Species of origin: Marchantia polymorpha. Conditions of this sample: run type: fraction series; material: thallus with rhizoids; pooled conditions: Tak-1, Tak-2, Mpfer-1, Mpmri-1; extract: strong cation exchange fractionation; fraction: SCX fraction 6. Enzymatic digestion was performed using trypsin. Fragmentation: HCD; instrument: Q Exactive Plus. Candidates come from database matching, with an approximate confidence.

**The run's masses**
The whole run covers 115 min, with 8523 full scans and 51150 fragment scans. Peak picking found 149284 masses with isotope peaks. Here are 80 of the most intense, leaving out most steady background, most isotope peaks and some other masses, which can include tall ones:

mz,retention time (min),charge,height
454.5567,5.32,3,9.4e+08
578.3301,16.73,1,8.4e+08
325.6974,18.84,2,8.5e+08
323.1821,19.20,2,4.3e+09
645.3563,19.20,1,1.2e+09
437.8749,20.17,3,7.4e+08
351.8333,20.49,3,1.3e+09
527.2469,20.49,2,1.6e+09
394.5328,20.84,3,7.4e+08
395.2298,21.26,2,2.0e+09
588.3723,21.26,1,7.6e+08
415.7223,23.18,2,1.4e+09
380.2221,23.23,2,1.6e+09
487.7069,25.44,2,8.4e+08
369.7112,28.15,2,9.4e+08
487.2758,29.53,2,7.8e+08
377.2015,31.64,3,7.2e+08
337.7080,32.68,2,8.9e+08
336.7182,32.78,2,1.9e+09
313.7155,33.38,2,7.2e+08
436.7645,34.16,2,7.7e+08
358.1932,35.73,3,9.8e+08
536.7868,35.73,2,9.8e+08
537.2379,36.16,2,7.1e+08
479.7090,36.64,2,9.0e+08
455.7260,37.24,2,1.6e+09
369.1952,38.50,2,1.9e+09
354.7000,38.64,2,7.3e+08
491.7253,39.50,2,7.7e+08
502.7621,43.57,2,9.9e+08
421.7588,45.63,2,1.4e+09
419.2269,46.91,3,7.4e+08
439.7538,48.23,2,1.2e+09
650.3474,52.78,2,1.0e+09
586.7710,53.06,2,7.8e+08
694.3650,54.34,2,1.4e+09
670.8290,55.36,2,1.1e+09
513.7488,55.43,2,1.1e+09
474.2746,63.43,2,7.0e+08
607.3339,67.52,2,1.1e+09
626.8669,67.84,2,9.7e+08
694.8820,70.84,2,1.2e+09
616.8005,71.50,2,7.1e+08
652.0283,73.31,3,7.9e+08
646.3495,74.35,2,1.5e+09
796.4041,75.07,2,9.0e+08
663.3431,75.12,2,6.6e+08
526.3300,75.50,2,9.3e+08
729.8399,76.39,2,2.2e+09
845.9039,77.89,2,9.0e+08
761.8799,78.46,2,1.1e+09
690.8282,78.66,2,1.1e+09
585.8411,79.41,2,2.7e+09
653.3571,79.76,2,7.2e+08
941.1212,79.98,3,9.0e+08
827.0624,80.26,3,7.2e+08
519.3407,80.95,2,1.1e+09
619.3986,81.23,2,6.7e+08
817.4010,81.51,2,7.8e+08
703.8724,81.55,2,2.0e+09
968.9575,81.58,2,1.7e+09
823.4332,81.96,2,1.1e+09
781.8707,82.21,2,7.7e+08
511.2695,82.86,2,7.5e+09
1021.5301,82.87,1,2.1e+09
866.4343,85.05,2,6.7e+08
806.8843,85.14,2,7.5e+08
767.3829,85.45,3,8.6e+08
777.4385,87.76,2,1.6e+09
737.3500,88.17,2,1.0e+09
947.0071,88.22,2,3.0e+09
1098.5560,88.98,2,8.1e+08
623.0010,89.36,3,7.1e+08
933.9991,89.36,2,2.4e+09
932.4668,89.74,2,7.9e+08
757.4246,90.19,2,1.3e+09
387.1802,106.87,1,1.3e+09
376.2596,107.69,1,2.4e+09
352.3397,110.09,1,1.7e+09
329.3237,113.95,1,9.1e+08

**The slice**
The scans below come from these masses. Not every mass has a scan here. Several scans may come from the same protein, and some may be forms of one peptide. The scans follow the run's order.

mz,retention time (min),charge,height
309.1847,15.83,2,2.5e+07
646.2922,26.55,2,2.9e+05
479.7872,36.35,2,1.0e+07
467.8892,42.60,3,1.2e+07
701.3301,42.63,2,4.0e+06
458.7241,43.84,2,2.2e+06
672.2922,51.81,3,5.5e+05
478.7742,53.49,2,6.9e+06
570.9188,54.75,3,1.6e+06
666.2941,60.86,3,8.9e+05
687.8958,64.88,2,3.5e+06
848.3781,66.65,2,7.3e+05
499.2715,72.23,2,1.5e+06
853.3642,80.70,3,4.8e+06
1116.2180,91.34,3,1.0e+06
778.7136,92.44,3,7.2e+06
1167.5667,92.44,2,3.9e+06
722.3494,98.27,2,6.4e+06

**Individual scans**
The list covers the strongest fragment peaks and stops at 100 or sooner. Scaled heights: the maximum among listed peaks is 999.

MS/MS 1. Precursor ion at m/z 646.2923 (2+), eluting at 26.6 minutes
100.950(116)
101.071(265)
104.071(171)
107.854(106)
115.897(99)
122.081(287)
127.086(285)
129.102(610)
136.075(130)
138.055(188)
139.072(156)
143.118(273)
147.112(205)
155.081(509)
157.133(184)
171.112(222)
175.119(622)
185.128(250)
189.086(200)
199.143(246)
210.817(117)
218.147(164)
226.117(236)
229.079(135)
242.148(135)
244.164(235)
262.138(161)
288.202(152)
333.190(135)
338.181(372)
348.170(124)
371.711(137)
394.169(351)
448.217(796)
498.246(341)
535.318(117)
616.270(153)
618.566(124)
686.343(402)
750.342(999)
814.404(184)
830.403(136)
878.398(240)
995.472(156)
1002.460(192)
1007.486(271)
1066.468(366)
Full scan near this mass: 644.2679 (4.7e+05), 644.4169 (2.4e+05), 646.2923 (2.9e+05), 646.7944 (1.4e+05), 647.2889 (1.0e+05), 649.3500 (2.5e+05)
Fragment matches: y1 at 175.119; y6 at 750.342; y7 at 878.398; y9 at 1066.468; b2 at 155.081; b3 at 226.117; y6-CH4SO at 686.343; y7-CH4SO at 814.404; y9-CH4SO at 1002.460; a2 at 127.086; immonium Q at 101.071
Call: GPAGMQPTTM(ox)ER [0.90]
From: Uncharacterized protein (AXG93_48s1110, A0A176VWI1)

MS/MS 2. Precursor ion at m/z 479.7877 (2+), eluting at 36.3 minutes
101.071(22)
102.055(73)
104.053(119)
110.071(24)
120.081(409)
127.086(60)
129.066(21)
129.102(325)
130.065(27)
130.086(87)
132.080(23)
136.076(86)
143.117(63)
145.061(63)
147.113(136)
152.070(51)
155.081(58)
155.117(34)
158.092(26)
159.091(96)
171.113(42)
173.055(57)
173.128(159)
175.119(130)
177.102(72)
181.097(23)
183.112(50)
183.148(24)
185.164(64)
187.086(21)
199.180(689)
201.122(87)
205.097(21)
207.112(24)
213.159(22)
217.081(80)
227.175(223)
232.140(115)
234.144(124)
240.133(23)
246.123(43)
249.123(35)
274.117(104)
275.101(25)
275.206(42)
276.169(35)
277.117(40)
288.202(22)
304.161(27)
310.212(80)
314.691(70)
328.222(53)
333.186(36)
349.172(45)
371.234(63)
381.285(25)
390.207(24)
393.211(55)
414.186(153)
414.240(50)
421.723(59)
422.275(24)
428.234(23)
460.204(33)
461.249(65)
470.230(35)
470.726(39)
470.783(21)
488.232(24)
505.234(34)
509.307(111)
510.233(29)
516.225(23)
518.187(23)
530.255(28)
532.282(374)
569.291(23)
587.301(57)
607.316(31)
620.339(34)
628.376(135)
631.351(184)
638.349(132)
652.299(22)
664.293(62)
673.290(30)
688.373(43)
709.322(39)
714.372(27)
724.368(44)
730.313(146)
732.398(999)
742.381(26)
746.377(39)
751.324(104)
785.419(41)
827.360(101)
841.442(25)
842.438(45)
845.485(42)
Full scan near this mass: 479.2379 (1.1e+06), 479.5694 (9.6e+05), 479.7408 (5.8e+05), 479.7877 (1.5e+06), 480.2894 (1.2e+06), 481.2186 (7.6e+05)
Fragment matches: y1 at 175.119; y2 at 232.140; y3 at 333.186; y4 at 461.249; y5 at 532.282; y6 at 631.351; y7 at 732.398; y8 at 845.485; b2 at 227.175; b3 at 328.222; y1-NH3 at 158.092; y8-H2O++ at 414.240; b3-H2O at 310.212; a2 at 199.180; precursor-H2O++ at 470.783; immonium Q at 101.071
Call: LITVAQTGR [0.99]
From: Uncharacterized protein (AXG93_48s1110, A0A176VWI1)
Probable second peptide in the scan: VKETEVSWEDSK (3+), giving y1 at 147.113; y2 at 234.144; y3 at 349.172; b5 at 587.301; y5 at 664.293; y6 at 751.324

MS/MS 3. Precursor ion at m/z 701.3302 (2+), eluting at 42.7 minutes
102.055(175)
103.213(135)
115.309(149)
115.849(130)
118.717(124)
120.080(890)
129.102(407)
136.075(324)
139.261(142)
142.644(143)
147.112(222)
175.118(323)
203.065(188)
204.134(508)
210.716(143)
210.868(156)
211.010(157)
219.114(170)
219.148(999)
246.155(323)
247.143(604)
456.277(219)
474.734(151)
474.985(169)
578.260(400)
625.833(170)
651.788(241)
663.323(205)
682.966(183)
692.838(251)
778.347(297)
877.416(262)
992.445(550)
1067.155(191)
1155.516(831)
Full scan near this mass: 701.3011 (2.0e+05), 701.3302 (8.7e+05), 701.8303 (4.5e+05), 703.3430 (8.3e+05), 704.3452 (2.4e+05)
Fragment matches: y1 at 147.112; y2 at 204.134; y6 at 663.323; y7 at 778.347; y8 at 877.416; y9 at 992.445; y10 at 1155.516; y10++ at 578.260; y11++ at 651.788; b2 at 247.143; y1-H2O at 129.102; a2 at 219.148; immonium F at 120.080; immonium Y at 136.075
Call: VFYDVDTDKDGK [0.99]
From: Uncharacterized protein (AXG93_48s1110, A0A176VWI1)

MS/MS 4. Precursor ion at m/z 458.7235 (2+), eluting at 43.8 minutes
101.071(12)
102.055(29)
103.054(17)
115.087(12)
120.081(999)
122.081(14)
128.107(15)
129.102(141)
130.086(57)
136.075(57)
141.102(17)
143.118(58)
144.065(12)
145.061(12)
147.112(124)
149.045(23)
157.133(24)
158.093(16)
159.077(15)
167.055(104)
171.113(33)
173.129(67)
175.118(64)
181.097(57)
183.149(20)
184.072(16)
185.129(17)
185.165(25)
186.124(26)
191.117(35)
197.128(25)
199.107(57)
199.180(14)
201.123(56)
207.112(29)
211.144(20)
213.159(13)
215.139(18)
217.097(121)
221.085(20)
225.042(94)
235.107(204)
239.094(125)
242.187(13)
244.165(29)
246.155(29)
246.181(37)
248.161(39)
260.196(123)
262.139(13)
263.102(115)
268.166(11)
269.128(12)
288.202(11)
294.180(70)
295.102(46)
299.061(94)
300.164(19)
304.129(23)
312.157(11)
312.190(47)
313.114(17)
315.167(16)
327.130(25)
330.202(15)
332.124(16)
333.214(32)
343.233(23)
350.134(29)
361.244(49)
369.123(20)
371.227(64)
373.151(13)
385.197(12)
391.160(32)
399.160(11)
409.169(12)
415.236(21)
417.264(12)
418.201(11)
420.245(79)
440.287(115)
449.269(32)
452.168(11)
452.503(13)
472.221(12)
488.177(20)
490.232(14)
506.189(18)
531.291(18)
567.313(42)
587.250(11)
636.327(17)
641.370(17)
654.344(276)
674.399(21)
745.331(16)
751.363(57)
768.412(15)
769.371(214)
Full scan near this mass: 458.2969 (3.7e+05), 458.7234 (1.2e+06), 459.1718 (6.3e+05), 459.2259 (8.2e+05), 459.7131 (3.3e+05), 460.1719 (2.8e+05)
Fragment matches: y1 at 147.112; y2 at 246.181; y3 at 333.214; y4 at 420.245; y5 at 567.313; y6 at 654.344; y7 at 769.371; b2 at 263.102; b3 at 350.134; y1-H2O at 129.102; y1-NH3 at 130.086; y7-H2O at 751.363; b3-H2O at 332.124; a2 at 235.107; internal SFSS at 409.169; immonium F at 120.081
Call: FDSFSSVK [0.99]
From: Uncharacterized protein (AXG93_48s1110, A0A176VWI1)

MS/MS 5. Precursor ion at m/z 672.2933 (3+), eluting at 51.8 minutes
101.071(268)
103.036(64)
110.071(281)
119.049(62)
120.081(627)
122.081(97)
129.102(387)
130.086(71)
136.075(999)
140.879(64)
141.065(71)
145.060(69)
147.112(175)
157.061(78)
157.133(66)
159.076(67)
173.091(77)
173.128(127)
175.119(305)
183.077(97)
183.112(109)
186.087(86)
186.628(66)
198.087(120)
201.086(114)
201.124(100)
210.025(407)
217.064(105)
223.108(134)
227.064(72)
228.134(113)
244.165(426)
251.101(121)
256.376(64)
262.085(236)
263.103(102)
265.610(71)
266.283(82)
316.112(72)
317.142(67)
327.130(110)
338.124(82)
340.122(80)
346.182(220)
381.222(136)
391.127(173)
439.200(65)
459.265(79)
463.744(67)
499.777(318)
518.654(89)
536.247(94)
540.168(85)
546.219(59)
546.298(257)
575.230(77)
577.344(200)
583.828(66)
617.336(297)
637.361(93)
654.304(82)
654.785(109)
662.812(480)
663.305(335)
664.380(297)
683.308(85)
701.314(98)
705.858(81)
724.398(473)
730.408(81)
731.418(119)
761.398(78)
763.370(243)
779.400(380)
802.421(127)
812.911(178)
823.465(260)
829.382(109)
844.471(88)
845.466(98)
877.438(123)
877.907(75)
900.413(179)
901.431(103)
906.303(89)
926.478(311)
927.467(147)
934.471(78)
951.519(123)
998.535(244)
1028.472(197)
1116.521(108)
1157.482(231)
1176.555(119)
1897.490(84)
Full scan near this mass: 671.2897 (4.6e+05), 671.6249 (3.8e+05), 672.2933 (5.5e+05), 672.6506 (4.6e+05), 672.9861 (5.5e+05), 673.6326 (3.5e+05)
Fragment matches: y1 at 147.112; y2 at 244.165; y3 at 381.222; y5 at 577.344; y6 at 664.380; y7 at 779.400; y8 at 926.478; y8++ at 463.744; y10 at 1176.555; b5 at 546.219; y1-H2O at 129.102; y1-NH3 at 130.086; y7-H2O at 761.398; b2-NH3 at 227.064; b3-H2O at 340.122; a1 at 101.071; immonium H at 110.071; immonium F at 120.081; immonium Y at 136.075
Call: QDNSTM(ox)GSSYFDSPVHPK picked at isotope +2 [0.98]
From: Uncharacterized protein (AXG93_48s1110, A0A176VWI1)

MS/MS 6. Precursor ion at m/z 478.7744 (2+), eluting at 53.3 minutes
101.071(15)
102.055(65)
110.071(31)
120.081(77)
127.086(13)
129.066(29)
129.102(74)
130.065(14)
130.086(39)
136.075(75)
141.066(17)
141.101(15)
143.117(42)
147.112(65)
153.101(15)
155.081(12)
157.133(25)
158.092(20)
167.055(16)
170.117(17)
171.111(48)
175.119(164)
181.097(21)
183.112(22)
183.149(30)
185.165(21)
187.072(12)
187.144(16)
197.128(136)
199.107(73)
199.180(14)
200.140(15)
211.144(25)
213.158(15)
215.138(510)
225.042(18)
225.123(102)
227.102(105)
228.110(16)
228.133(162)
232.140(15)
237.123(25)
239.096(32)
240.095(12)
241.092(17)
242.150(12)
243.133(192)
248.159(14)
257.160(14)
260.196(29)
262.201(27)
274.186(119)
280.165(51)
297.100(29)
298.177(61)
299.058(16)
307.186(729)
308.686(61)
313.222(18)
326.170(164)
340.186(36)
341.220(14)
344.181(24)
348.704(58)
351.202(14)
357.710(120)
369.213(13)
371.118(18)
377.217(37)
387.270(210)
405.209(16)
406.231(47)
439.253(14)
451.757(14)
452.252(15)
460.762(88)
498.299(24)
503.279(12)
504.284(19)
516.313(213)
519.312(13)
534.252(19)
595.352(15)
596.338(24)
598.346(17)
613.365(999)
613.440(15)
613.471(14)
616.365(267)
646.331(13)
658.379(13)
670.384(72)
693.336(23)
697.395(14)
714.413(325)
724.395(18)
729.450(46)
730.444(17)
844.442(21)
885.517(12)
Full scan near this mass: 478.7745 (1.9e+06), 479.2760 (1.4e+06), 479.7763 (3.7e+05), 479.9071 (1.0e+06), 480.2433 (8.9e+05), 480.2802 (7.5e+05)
Fragment matches: y1 at 175.119; y2 at 274.186; y3 at 387.270; y4 at 516.313; y5 at 613.365; y5++ at 307.186; y6 at 714.413; y6++ at 357.710; b2 at 243.133; b3 at 344.181; y1-NH3 at 158.092; y2-NH3 at 257.160; y4-H2O at 498.299; y5-H2O at 595.352; y5-NH3 at 596.338; y6-H2O++ at 348.704; b2-H2O at 225.123; b3-H2O at 326.170; a1 at 102.055; a2 at 215.138; internal TP-CO at 171.111; internal TP-H2O at 181.097; internal IV-CO at 185.165; internal TP at 199.107; internal IV at 213.158; internal PE at 227.102; internal PEI at 340.186; internal PEIV at 439.253
Call: ELTPEIVR [0.99]
From: Uncharacterized protein (AXG93_48s1110, A0A176VWI1)

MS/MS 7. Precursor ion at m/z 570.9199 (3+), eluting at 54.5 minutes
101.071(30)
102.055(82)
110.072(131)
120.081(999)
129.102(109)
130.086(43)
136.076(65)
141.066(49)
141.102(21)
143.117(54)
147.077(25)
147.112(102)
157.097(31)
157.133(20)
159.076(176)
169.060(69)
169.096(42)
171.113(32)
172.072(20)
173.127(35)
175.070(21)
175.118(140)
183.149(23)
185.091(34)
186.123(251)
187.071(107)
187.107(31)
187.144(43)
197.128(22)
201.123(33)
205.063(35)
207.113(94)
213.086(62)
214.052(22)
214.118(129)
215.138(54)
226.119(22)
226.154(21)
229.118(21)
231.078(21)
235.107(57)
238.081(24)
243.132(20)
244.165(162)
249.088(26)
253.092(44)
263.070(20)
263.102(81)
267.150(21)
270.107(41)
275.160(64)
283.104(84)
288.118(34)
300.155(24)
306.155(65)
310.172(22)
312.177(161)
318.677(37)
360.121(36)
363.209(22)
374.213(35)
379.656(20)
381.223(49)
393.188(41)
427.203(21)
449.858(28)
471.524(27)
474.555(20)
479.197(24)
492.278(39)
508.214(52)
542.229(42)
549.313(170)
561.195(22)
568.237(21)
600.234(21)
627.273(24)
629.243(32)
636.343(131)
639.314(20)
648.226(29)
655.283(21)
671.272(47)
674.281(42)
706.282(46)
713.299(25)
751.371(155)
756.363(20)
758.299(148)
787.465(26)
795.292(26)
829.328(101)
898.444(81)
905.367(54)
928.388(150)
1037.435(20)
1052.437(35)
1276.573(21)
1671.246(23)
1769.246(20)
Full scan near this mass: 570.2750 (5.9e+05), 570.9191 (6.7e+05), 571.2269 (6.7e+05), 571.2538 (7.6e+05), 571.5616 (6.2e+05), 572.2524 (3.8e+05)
Fragment matches: y1 at 147.112; y2 at 244.165; y3 at 381.223; y5 at 549.313; y5++ at 275.160; y6 at 636.343; y6++ at 318.677; y7 at 751.371; y8 at 898.444; b2 at 187.071; b3 at 288.118; y1-H2O at 129.102; y1-NH3 at 130.086; y2-H2O at 226.154; b2-H2O at 169.060; b3-H2O at 270.107; b6-H2O at 561.195; b7-H2O at 648.226; b8-H2O at 795.292; a2 at 159.076; internal PA-CO at 141.102; internal SS-CO at 147.077; internal SP-CO at 157.097; internal PA at 169.096; internal SS at 175.070; internal SP at 185.091; internal M(ox)G at 205.063; internal SF-CO at 207.113; internal TM(ox)-H2O at 231.078; internal SF at 235.107; internal TM(ox) at 249.088; internal FD at 263.102; internal PAH at 306.155; internal SPAH at 393.188; immonium H at 110.072; immonium F at 120.081
Call: DATM(ox)GSSFFDSPAHPK [0.99]
From: Uncharacterized protein (AXG93_48s1110, A0A176VWI1)

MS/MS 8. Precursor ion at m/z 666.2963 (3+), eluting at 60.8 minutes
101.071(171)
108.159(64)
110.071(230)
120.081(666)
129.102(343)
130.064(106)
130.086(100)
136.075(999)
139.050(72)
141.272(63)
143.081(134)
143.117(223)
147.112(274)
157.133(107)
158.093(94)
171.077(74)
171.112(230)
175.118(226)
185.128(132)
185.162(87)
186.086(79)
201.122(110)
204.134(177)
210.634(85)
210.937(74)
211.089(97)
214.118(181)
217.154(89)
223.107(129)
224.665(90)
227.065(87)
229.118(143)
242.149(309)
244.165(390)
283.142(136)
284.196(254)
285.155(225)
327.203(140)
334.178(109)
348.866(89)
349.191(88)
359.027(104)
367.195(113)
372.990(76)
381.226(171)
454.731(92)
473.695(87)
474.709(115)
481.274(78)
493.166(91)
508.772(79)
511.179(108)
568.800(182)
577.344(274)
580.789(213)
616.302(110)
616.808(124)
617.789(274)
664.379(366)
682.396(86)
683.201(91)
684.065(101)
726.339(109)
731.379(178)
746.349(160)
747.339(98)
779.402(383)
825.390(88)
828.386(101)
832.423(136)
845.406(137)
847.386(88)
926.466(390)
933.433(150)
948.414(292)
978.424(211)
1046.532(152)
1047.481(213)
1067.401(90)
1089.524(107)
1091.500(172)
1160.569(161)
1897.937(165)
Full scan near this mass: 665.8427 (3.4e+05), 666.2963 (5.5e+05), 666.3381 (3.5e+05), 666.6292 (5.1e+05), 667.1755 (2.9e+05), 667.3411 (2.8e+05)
Fragment matches: y1 at 147.112; y2 at 244.165; y3 at 381.226; y5 at 577.344; y6 at 664.379; y7 at 779.402; y8 at 926.466; y9 at 1089.524; y13++ at 726.339; y1-H2O at 129.102; y1-NH3 at 130.086; y8-H2O++ at 454.731; b2-NH3 at 227.065; a1 at 101.071; immonium H at 110.071; immonium F at 120.081; immonium Y at 136.075
Call: QDNSTMGSSYFDSPVHPK [0.99]
From: Uncharacterized protein (AXG93_48s1110, A0A176VWI1)

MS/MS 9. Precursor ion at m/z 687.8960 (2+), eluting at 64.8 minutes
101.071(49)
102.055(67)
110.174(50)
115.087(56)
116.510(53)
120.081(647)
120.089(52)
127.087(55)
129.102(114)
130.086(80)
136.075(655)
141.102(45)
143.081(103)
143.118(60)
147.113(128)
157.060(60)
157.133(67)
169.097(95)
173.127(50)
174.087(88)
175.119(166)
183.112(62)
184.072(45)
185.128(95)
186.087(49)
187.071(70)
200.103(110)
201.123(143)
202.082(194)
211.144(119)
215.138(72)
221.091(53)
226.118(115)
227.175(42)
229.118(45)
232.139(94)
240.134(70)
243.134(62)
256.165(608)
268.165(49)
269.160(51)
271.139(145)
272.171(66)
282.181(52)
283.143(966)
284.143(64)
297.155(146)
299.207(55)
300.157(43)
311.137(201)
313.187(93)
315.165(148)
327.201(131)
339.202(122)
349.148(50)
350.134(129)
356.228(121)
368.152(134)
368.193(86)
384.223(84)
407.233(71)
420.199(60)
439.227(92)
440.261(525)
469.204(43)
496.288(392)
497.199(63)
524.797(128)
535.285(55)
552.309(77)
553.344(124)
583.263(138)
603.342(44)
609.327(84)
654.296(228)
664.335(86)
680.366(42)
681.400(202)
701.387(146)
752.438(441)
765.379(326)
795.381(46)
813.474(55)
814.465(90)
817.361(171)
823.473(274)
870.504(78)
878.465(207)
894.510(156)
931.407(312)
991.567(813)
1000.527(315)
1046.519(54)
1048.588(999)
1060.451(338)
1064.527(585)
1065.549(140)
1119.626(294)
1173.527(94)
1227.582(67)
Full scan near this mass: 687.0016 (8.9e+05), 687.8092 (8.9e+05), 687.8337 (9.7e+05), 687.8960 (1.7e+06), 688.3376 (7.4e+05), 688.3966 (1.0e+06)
Fragment matches: y1 at 175.119; y2 at 272.171; y4 at 440.261; y5 at 553.344; y6 at 681.400; y7 at 752.438; y8 at 823.473; y9 at 894.510; y10 at 991.567; y10++ at 496.288; y11 at 1048.588; y11++ at 524.797; y12 at 1119.626; b2 at 143.081; b3 at 256.165; b4 at 327.201; b5 at 384.223; b7 at 552.309; a2 at 115.087; a4 at 299.207; a5 at 356.228; internal AGP at 226.118; internal PAA at 240.134; internal AAQ at 271.139; internal IPA at 282.181; internal AGPA at 297.155; internal AQI at 313.187; internal QIP at 339.202; internal PAAAQ at 439.227; immonium Q at 101.071
Call: AALAGPAAAQIPAPR [0.99]
From: Uncharacterized protein (AXG93_48s1110, A0A176VWI1)
Probable second peptide in the scan: NSLENYAYNMR (2+), giving b2 at 202.082; b3 at 315.165; y3 at 420.199; y4 at 583.263; y6 at 817.361; y7 at 931.407; y8 at 1060.451; y9 at 1173.527

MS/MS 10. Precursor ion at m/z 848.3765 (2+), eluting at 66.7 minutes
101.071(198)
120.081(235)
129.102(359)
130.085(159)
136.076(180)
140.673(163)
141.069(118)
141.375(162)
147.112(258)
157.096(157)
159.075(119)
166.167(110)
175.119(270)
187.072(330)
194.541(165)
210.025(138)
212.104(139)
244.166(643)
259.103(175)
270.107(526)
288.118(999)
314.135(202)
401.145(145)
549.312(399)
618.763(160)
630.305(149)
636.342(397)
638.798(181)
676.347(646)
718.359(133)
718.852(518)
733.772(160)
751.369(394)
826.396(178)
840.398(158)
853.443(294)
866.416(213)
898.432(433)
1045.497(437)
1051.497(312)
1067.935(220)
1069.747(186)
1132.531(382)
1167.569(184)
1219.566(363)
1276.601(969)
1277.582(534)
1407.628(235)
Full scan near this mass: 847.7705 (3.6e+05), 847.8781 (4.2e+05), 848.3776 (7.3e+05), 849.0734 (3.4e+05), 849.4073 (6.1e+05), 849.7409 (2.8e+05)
Fragment matches: y1 at 147.112; y2 at 244.166; y5 at 549.312; y6 at 636.342; y7 at 751.369; y8 at 898.432; y9 at 1045.497; y10 at 1132.531; y11 at 1219.566; y12 at 1276.601; y12++ at 638.798; y13 at 1407.628; b2 at 187.072; b3 at 288.118; y1-H2O at 129.102; y1-NH3 at 130.085; b3-H2O at 270.107; b4-H2O at 401.145; a2 at 159.075; immonium F at 120.081
Call: DATMGSSFFDSPAHPK picked at isotope +1 [0.99]
From: Uncharacterized protein (AXG93_48s1110, A0A176VWI1)

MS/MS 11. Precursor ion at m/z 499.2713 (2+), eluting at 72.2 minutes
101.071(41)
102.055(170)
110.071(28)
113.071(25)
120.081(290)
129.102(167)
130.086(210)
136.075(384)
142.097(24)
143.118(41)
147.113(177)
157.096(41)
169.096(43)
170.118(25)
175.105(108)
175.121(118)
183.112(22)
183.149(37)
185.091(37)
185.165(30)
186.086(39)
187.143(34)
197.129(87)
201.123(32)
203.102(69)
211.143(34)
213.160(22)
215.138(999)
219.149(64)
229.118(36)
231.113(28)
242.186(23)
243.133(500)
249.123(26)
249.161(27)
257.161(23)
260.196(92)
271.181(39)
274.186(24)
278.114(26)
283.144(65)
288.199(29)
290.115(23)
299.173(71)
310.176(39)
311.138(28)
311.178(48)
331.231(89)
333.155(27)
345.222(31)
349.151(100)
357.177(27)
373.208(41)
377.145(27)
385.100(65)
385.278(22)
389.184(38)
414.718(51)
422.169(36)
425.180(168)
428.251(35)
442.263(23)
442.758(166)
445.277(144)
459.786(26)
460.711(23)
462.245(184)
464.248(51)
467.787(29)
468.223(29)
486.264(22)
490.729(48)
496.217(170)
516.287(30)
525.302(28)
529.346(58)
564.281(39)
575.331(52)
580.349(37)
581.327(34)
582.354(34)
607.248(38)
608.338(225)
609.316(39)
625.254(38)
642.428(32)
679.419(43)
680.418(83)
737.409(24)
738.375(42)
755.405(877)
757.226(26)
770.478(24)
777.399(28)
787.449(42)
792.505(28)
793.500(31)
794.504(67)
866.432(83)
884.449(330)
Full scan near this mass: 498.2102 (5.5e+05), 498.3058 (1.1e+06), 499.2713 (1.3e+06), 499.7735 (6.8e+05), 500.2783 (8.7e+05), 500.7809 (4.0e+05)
Fragment matches: y1 at 147.113; y2 at 260.196; y3 at 331.231; y4 at 445.277; y5 at 608.338; y6 at 755.405; y7 at 884.449; b2 at 243.133; y1-H2O at 129.102; y1-NH3 at 130.086; y2-H2O at 242.186; y4-NH3 at 428.251; y6-NH3 at 738.375; y7-H2O at 866.432; a2 at 215.138; internal NA at 186.086; internal YN at 278.114; internal FY-CO at 283.144; internal FY at 311.138; internal YNA at 349.151; internal FYN at 425.180; internal FYNA at 496.217; immonium E at 102.055; immonium F at 120.081; immonium Y at 136.075
Call: LEFYNALK [0.99]
From: Uncharacterized protein (AXG93_48s1110, A0A176VWI1)

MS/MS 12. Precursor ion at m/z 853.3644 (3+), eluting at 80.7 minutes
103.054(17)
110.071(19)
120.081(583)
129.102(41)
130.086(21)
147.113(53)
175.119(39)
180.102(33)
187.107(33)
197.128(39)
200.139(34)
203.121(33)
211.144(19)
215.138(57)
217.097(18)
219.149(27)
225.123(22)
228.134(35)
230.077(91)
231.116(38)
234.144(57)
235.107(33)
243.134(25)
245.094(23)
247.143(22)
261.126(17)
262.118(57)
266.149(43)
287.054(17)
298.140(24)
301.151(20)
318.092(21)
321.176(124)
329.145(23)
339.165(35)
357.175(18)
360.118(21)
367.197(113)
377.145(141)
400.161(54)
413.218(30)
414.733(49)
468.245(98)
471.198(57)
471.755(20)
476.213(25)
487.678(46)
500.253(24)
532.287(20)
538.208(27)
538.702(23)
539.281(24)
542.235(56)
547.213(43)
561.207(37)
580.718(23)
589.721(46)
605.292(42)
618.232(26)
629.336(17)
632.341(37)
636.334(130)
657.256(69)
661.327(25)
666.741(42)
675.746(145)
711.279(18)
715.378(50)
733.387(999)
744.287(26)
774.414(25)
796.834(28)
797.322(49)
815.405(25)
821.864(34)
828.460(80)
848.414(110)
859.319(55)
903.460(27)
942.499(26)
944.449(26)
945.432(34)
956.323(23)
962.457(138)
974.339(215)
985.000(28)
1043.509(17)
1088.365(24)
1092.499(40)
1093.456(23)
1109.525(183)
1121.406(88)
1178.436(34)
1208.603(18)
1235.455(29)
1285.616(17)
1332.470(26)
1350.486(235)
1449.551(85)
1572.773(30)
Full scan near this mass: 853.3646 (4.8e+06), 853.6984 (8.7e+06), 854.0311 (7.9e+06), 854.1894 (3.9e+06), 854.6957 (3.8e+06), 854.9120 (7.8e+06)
Fragment matches: y1 at 147.113; y2 at 234.144; y3 at 321.176; y4 at 468.245; y5 at 539.281; y6 at 636.334; y7 at 733.387; y7++ at 367.197; y8 at 848.414; y9 at 962.457; y10 at 1109.525; y11 at 1208.603; b3 at 400.161; b4 at 471.198; b5 at 542.235; b6 at 657.256; b7 at 744.287; b8 at 859.319; b9 at 974.339; b9++ at 487.678; b10 at 1121.406; b10++ at 561.207; b11 at 1178.436; b11++ at 589.721; b12 at 1235.455; b12++ at 618.232; b13 at 1350.486; b13++ at 675.746; b14 at 1449.551; y1-H2O at 129.102; y1-NH3 at 130.086; y7-H2O at 715.378; y9-H2O at 944.449; y9-NH3 at 945.432; y10-NH3 at 1092.499; b2-H2O at 245.094; b11-H2O++ at 580.718; b13-H2O at 1332.470; b13-H2O++ at 666.741; a2 at 235.107; internal VF-CO at 219.149; internal ND at 230.077; internal VF at 247.143; internal FN at 262.118; internal PPA at 266.149; internal DSD at 318.092; internal GGDV at 329.145; internal FND at 377.145; internal PPAF at 413.218; internal DVFN at 476.213; internal PPAFS at 500.253; immonium H at 110.071; immonium F at 120.081
Call: FDHAADSDDFGGDVFNDPPAFSSK [0.99]
From: Uncharacterized protein (AXG93_48s1110, A0A176VWI1)

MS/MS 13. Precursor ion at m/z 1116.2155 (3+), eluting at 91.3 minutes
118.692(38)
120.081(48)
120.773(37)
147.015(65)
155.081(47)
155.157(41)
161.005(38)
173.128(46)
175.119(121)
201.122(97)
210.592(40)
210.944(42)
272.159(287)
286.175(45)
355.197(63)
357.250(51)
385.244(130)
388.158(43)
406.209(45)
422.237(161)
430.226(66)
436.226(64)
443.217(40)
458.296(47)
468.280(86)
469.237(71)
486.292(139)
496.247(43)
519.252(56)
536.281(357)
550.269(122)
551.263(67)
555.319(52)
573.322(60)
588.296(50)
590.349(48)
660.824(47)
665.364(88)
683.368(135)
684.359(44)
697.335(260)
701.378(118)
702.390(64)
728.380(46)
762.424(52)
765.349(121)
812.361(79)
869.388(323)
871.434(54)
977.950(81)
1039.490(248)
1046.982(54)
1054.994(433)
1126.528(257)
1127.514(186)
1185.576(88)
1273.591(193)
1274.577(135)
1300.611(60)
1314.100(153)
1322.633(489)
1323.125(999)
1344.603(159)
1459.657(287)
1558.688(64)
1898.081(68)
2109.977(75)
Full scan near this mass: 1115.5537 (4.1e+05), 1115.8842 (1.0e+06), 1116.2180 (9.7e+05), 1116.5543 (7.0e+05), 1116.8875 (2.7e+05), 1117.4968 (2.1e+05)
Fragment matches: y1 at 175.119; y4 at 436.226; y6 at 550.269; y7 at 697.335; y8 at 812.361; y9 at 869.388; y11 at 1039.490; y12 at 1126.528; y13 at 1273.591; y15 at 1459.657; y20++ at 977.950; y22++ at 1054.994; y27++ at 1322.633; b2 at 201.122; b3 at 272.159; b4 at 385.244; b5 at 486.292; b6 at 573.322; b7 at 701.378; y27-NH3++ at 1314.100; b5-H2O at 468.280; b6-H2O at 555.319; b7-H2O at 683.368; b7-NH3 at 684.359; a2 at 173.128; a4 at 357.250; a5 at 458.296; internal PG at 155.081; internal ALT at 286.175; internal QPPV at 422.237; internal LTSQ at 430.226; internal PANNV at 496.247; internal PPVQN at 536.281; immonium F at 120.081; y27++ 13C at 1323.125
Call: SLALTSQPPVQNPGPANNVDAFSGLGDFGGGGFR picked at isotope +2 [0.80] or SLALTSQPPVQN(deam)PGPANNVDAFSGLGDFGGGGFR picked at isotope +1 [0.15]
The 1 Da shift has two readings: isotope or deamidation.
From: Uncharacterized protein (AXG93_48s1110, A0A176VWI1)

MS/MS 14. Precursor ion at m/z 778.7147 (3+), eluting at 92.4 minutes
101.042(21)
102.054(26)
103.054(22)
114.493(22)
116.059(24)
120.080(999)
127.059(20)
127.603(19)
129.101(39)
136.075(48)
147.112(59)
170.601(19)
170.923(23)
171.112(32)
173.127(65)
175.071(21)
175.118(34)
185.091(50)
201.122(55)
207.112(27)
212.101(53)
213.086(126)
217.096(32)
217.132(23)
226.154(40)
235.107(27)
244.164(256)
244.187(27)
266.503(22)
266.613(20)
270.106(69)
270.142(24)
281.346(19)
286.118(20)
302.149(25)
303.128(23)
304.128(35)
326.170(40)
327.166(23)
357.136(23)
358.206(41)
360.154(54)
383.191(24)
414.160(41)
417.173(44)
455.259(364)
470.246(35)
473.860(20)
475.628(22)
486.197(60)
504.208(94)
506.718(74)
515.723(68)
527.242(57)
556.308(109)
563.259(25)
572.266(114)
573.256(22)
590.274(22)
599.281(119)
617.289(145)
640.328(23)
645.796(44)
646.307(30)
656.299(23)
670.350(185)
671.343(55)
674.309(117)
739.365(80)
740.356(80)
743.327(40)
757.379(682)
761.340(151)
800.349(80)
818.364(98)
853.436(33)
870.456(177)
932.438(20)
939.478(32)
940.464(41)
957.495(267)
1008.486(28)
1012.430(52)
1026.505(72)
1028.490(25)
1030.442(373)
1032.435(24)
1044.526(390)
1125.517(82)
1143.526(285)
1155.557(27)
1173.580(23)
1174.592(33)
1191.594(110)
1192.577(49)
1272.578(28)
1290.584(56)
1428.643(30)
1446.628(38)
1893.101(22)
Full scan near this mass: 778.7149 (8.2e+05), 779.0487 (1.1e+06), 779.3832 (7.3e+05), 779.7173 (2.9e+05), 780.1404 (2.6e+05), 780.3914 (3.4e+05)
Fragment matches: y1 at 147.112; y2 at 244.164; y3 at 358.206; y4 at 455.259; y5 at 556.308; y6 at 670.350; y7 at 757.379; y8 at 870.456; y9 at 957.495; y10 at 1044.526; y11 at 1191.594; b2 at 213.086; b3 at 360.154; b4 at 417.173; b5 at 504.208; b6 at 617.289; b7 at 674.309; b8 at 761.340; b9 at 818.364; b11 at 1030.442; b12 at 1143.526; b13 at 1290.584; y1-H2O at 129.101; y2-H2O at 226.154; y5-NH3++ at 270.142; y6-NH3++ at 327.166; y7-H2O at 739.365; y7-NH3 at 740.356; y8-NH3 at 853.436; y9-H2O at 939.478; y9-NH3 at 940.464; y9-H2O++ at 470.246; y11-H2O at 1173.580; b5-H2O at 486.197; b6-H2O at 599.281; b7-H2O at 656.299; b8-H2O at 743.327; b9-H2O at 800.349; b11-H2O at 1012.430; b12-H2O at 1125.517; b13-H2O at 1272.578; a2 at 185.091; internal LG at 171.112; internal SL-CO at 173.127; internal SS at 175.071; internal SL at 201.122; internal FS-CO at 207.112; internal PN at 212.101; internal FS-H2O at 217.096; internal FS at 235.107; internal GPD at 270.106; internal PFG at 302.149; internal SNT at 303.128; internal PDL at 326.170; internal SGPD at 357.136; internal GPDL at 383.191; immonium F at 120.080; y11-H2O 13C at 1174.592
Call: DPFGSLGSGPDLFSSLSNTPNPK [0.95]
From: Uncharacterized protein (AXG93_48s1110, A0A176VWI1)

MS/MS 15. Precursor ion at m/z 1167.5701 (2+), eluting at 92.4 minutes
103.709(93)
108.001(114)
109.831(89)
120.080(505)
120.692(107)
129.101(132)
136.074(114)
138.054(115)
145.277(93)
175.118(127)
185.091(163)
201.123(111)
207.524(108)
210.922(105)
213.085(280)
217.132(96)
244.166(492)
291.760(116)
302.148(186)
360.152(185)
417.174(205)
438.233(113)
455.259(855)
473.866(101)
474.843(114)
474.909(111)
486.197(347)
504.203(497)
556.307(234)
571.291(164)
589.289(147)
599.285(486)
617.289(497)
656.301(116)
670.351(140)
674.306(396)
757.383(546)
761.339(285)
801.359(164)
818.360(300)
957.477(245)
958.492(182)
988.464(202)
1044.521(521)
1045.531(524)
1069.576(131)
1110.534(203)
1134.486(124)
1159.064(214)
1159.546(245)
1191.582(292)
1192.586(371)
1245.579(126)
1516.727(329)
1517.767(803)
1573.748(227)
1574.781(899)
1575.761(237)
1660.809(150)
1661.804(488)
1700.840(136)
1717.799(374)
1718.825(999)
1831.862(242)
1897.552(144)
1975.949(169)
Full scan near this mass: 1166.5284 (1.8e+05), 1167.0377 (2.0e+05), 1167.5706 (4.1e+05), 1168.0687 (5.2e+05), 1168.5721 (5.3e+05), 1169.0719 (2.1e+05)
Same neutral mass as scan 14, in a different charge state and at about the same time. Recurring here: scan 14's y2, y4, y5, y6, y7, y9, y10 and y11.
Fragment matches: y2 at 244.166; y4 at 455.259; y5 at 556.307; y6 at 670.351; y7 at 757.383; y9 at 957.477; y10 at 1044.521; y11 at 1191.582; y14 at 1516.727; y15 at 1573.748; y16 at 1660.809; y17 at 1717.799; b2 at 213.085; b3 at 360.152; b4 at 417.174; b5 at 504.203; b6 at 617.289; b7 at 674.306; b8 at 761.339; b9 at 818.360; y1-H2O at 129.101; y4-NH3 at 438.233; b5-H2O at 486.197; b6-H2O at 599.285; b7-H2O at 656.301; a2 at 185.091; a6 at 589.289; precursor-NH3++ at 1159.064; internal SL at 201.123; internal PFG at 302.148; immonium F at 120.080; y10 13C at 1045.531; y11 13C at 1192.586
Call: DPFGSLGSGPDLFSSLSNTPNPK [0.99]
From: Uncharacterized protein (AXG93_48s1110, A0A176VWI1)

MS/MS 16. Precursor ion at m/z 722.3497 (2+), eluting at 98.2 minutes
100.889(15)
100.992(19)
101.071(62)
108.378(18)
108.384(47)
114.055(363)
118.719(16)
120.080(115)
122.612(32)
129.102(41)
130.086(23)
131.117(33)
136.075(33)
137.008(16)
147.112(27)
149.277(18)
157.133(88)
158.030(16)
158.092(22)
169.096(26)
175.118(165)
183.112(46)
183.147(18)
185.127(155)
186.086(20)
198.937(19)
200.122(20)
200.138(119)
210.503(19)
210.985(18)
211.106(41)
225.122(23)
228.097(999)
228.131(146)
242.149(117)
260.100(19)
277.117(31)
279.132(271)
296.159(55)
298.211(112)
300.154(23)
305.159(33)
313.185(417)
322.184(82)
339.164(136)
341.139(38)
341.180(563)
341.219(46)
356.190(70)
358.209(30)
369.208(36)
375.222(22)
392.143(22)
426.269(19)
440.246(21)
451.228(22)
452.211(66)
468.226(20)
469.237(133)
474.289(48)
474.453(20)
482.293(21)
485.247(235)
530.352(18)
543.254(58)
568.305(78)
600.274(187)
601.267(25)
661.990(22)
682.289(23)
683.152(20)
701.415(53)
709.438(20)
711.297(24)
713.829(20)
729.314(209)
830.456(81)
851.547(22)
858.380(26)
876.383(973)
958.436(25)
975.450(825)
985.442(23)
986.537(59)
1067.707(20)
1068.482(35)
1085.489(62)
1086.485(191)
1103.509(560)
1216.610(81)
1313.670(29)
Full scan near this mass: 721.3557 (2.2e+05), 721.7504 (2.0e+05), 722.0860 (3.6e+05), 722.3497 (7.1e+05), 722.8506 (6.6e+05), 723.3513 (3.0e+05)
Fragment matches: y1 at 175.118; y2 at 322.184; y3 at 485.247; y4 at 600.274; y5 at 729.314; y6 at 876.383; y7 at 975.450; y8 at 1103.509; b1 at 114.055; b2 at 228.097; b3 at 341.180; b4 at 469.237; b5 at 568.305; y1-NH3 at 158.092; y2-NH3 at 305.159; y3-NH3 at 468.226; y6-H2O at 858.380; y8-H2O at 1085.489; y8-NH3 at 1086.485; y8-H2O++ at 543.254; b4-H2O at 451.228; b4-NH3 at 452.211; a3 at 313.185; precursor-NH3++ at 713.829; internal NL-CO at 200.138; internal NL at 228.131; internal LQ at 242.149; internal FE at 277.117; internal NLQ at 356.190; internal FED at 392.143; immonium Q at 101.071; immonium F at 120.080; immonium Y at 136.075
Call: (ac)-ANLQVFEDYFR [0.99]
From: Uncharacterized protein (AXG93_48s1110, A0A176VWI1)
Probable second peptide in the scan: ALLAPASLIAANAGVEGAVVVEK (3+), giving y1 at 147.112; b2 at 185.127; b3 at 298.211; y3 at 375.222; y4 at 474.289; y7 at 701.415; y8 at 830.456

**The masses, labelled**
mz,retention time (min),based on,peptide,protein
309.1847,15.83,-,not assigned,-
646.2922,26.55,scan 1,GPAGMQPTTM(ox)ER,Uncharacterized protein (A0A176VWI1)
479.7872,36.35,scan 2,LITVAQTGR,Uncharacterized protein (A0A176VWI1)
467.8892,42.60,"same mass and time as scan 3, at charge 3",VFYDVDTDKDGK,Uncharacterized protein (A0A176VWI1)
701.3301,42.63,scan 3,VFYDVDTDKDGK,Uncharacterized protein (A0A176VWI1)
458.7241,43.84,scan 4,FDSFSSVK,Uncharacterized protein (A0A176VWI1)
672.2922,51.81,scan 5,QDNSTM(ox)GSSYFDSPVHPK picked at isotope +2,Uncharacterized protein (A0A176VWI1)
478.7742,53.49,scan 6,ELTPEIVR,Uncharacterized protein (A0A176VWI1)
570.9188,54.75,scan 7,DATM(ox)GSSFFDSPAHPK,Uncharacterized protein (A0A176VWI1)
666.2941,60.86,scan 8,QDNSTMGSSYFDSPVHPK,Uncharacterized protein (A0A176VWI1)
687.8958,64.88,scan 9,AALAGPAAAQIPAPR,Uncharacterized protein (A0A176VWI1)
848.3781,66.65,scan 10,DATMGSSFFDSPAHPK picked at isotope +1,Uncharacterized protein (A0A176VWI1)
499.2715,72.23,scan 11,LEFYNALK,Uncharacterized protein (A0A176VWI1)
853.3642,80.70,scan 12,FDHAADSDDFGGDVFNDPPAFSSK,Uncharacterized protein (A0A176VWI1)
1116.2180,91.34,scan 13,SLALTSQPPVQNPGPANNVDAFSGLGDFGGGGFR picked at isotope +2 (uncertain),Uncharacterized protein (A0A176VWI1)
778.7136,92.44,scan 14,DPFGSLGSGPDLFSSLSNTPNPK,Uncharacterized protein (A0A176VWI1)
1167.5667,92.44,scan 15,DPFGSLGSGPDLFSSLSNTPNPK,Uncharacterized protein (A0A176VWI1)
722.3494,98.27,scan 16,(ac)-ANLQVFEDYFR,Uncharacterized protein (A0A176VWI1)

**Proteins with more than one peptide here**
- Scans 1, 2, 3, 4, 5, 6, 7, 8, 9, 10, 11, 12, 13, 14, 15 and 16: 13 peptides of Uncharacterized protein (AXG93_48s1110, A0A176VWI1). These scans cover residues 2-12, 59-98, 251-273, 299-332, 407-418, 537-548, 914-937, 1070-1085, 1115-1132 and 1142-1149 of its 1189 residues.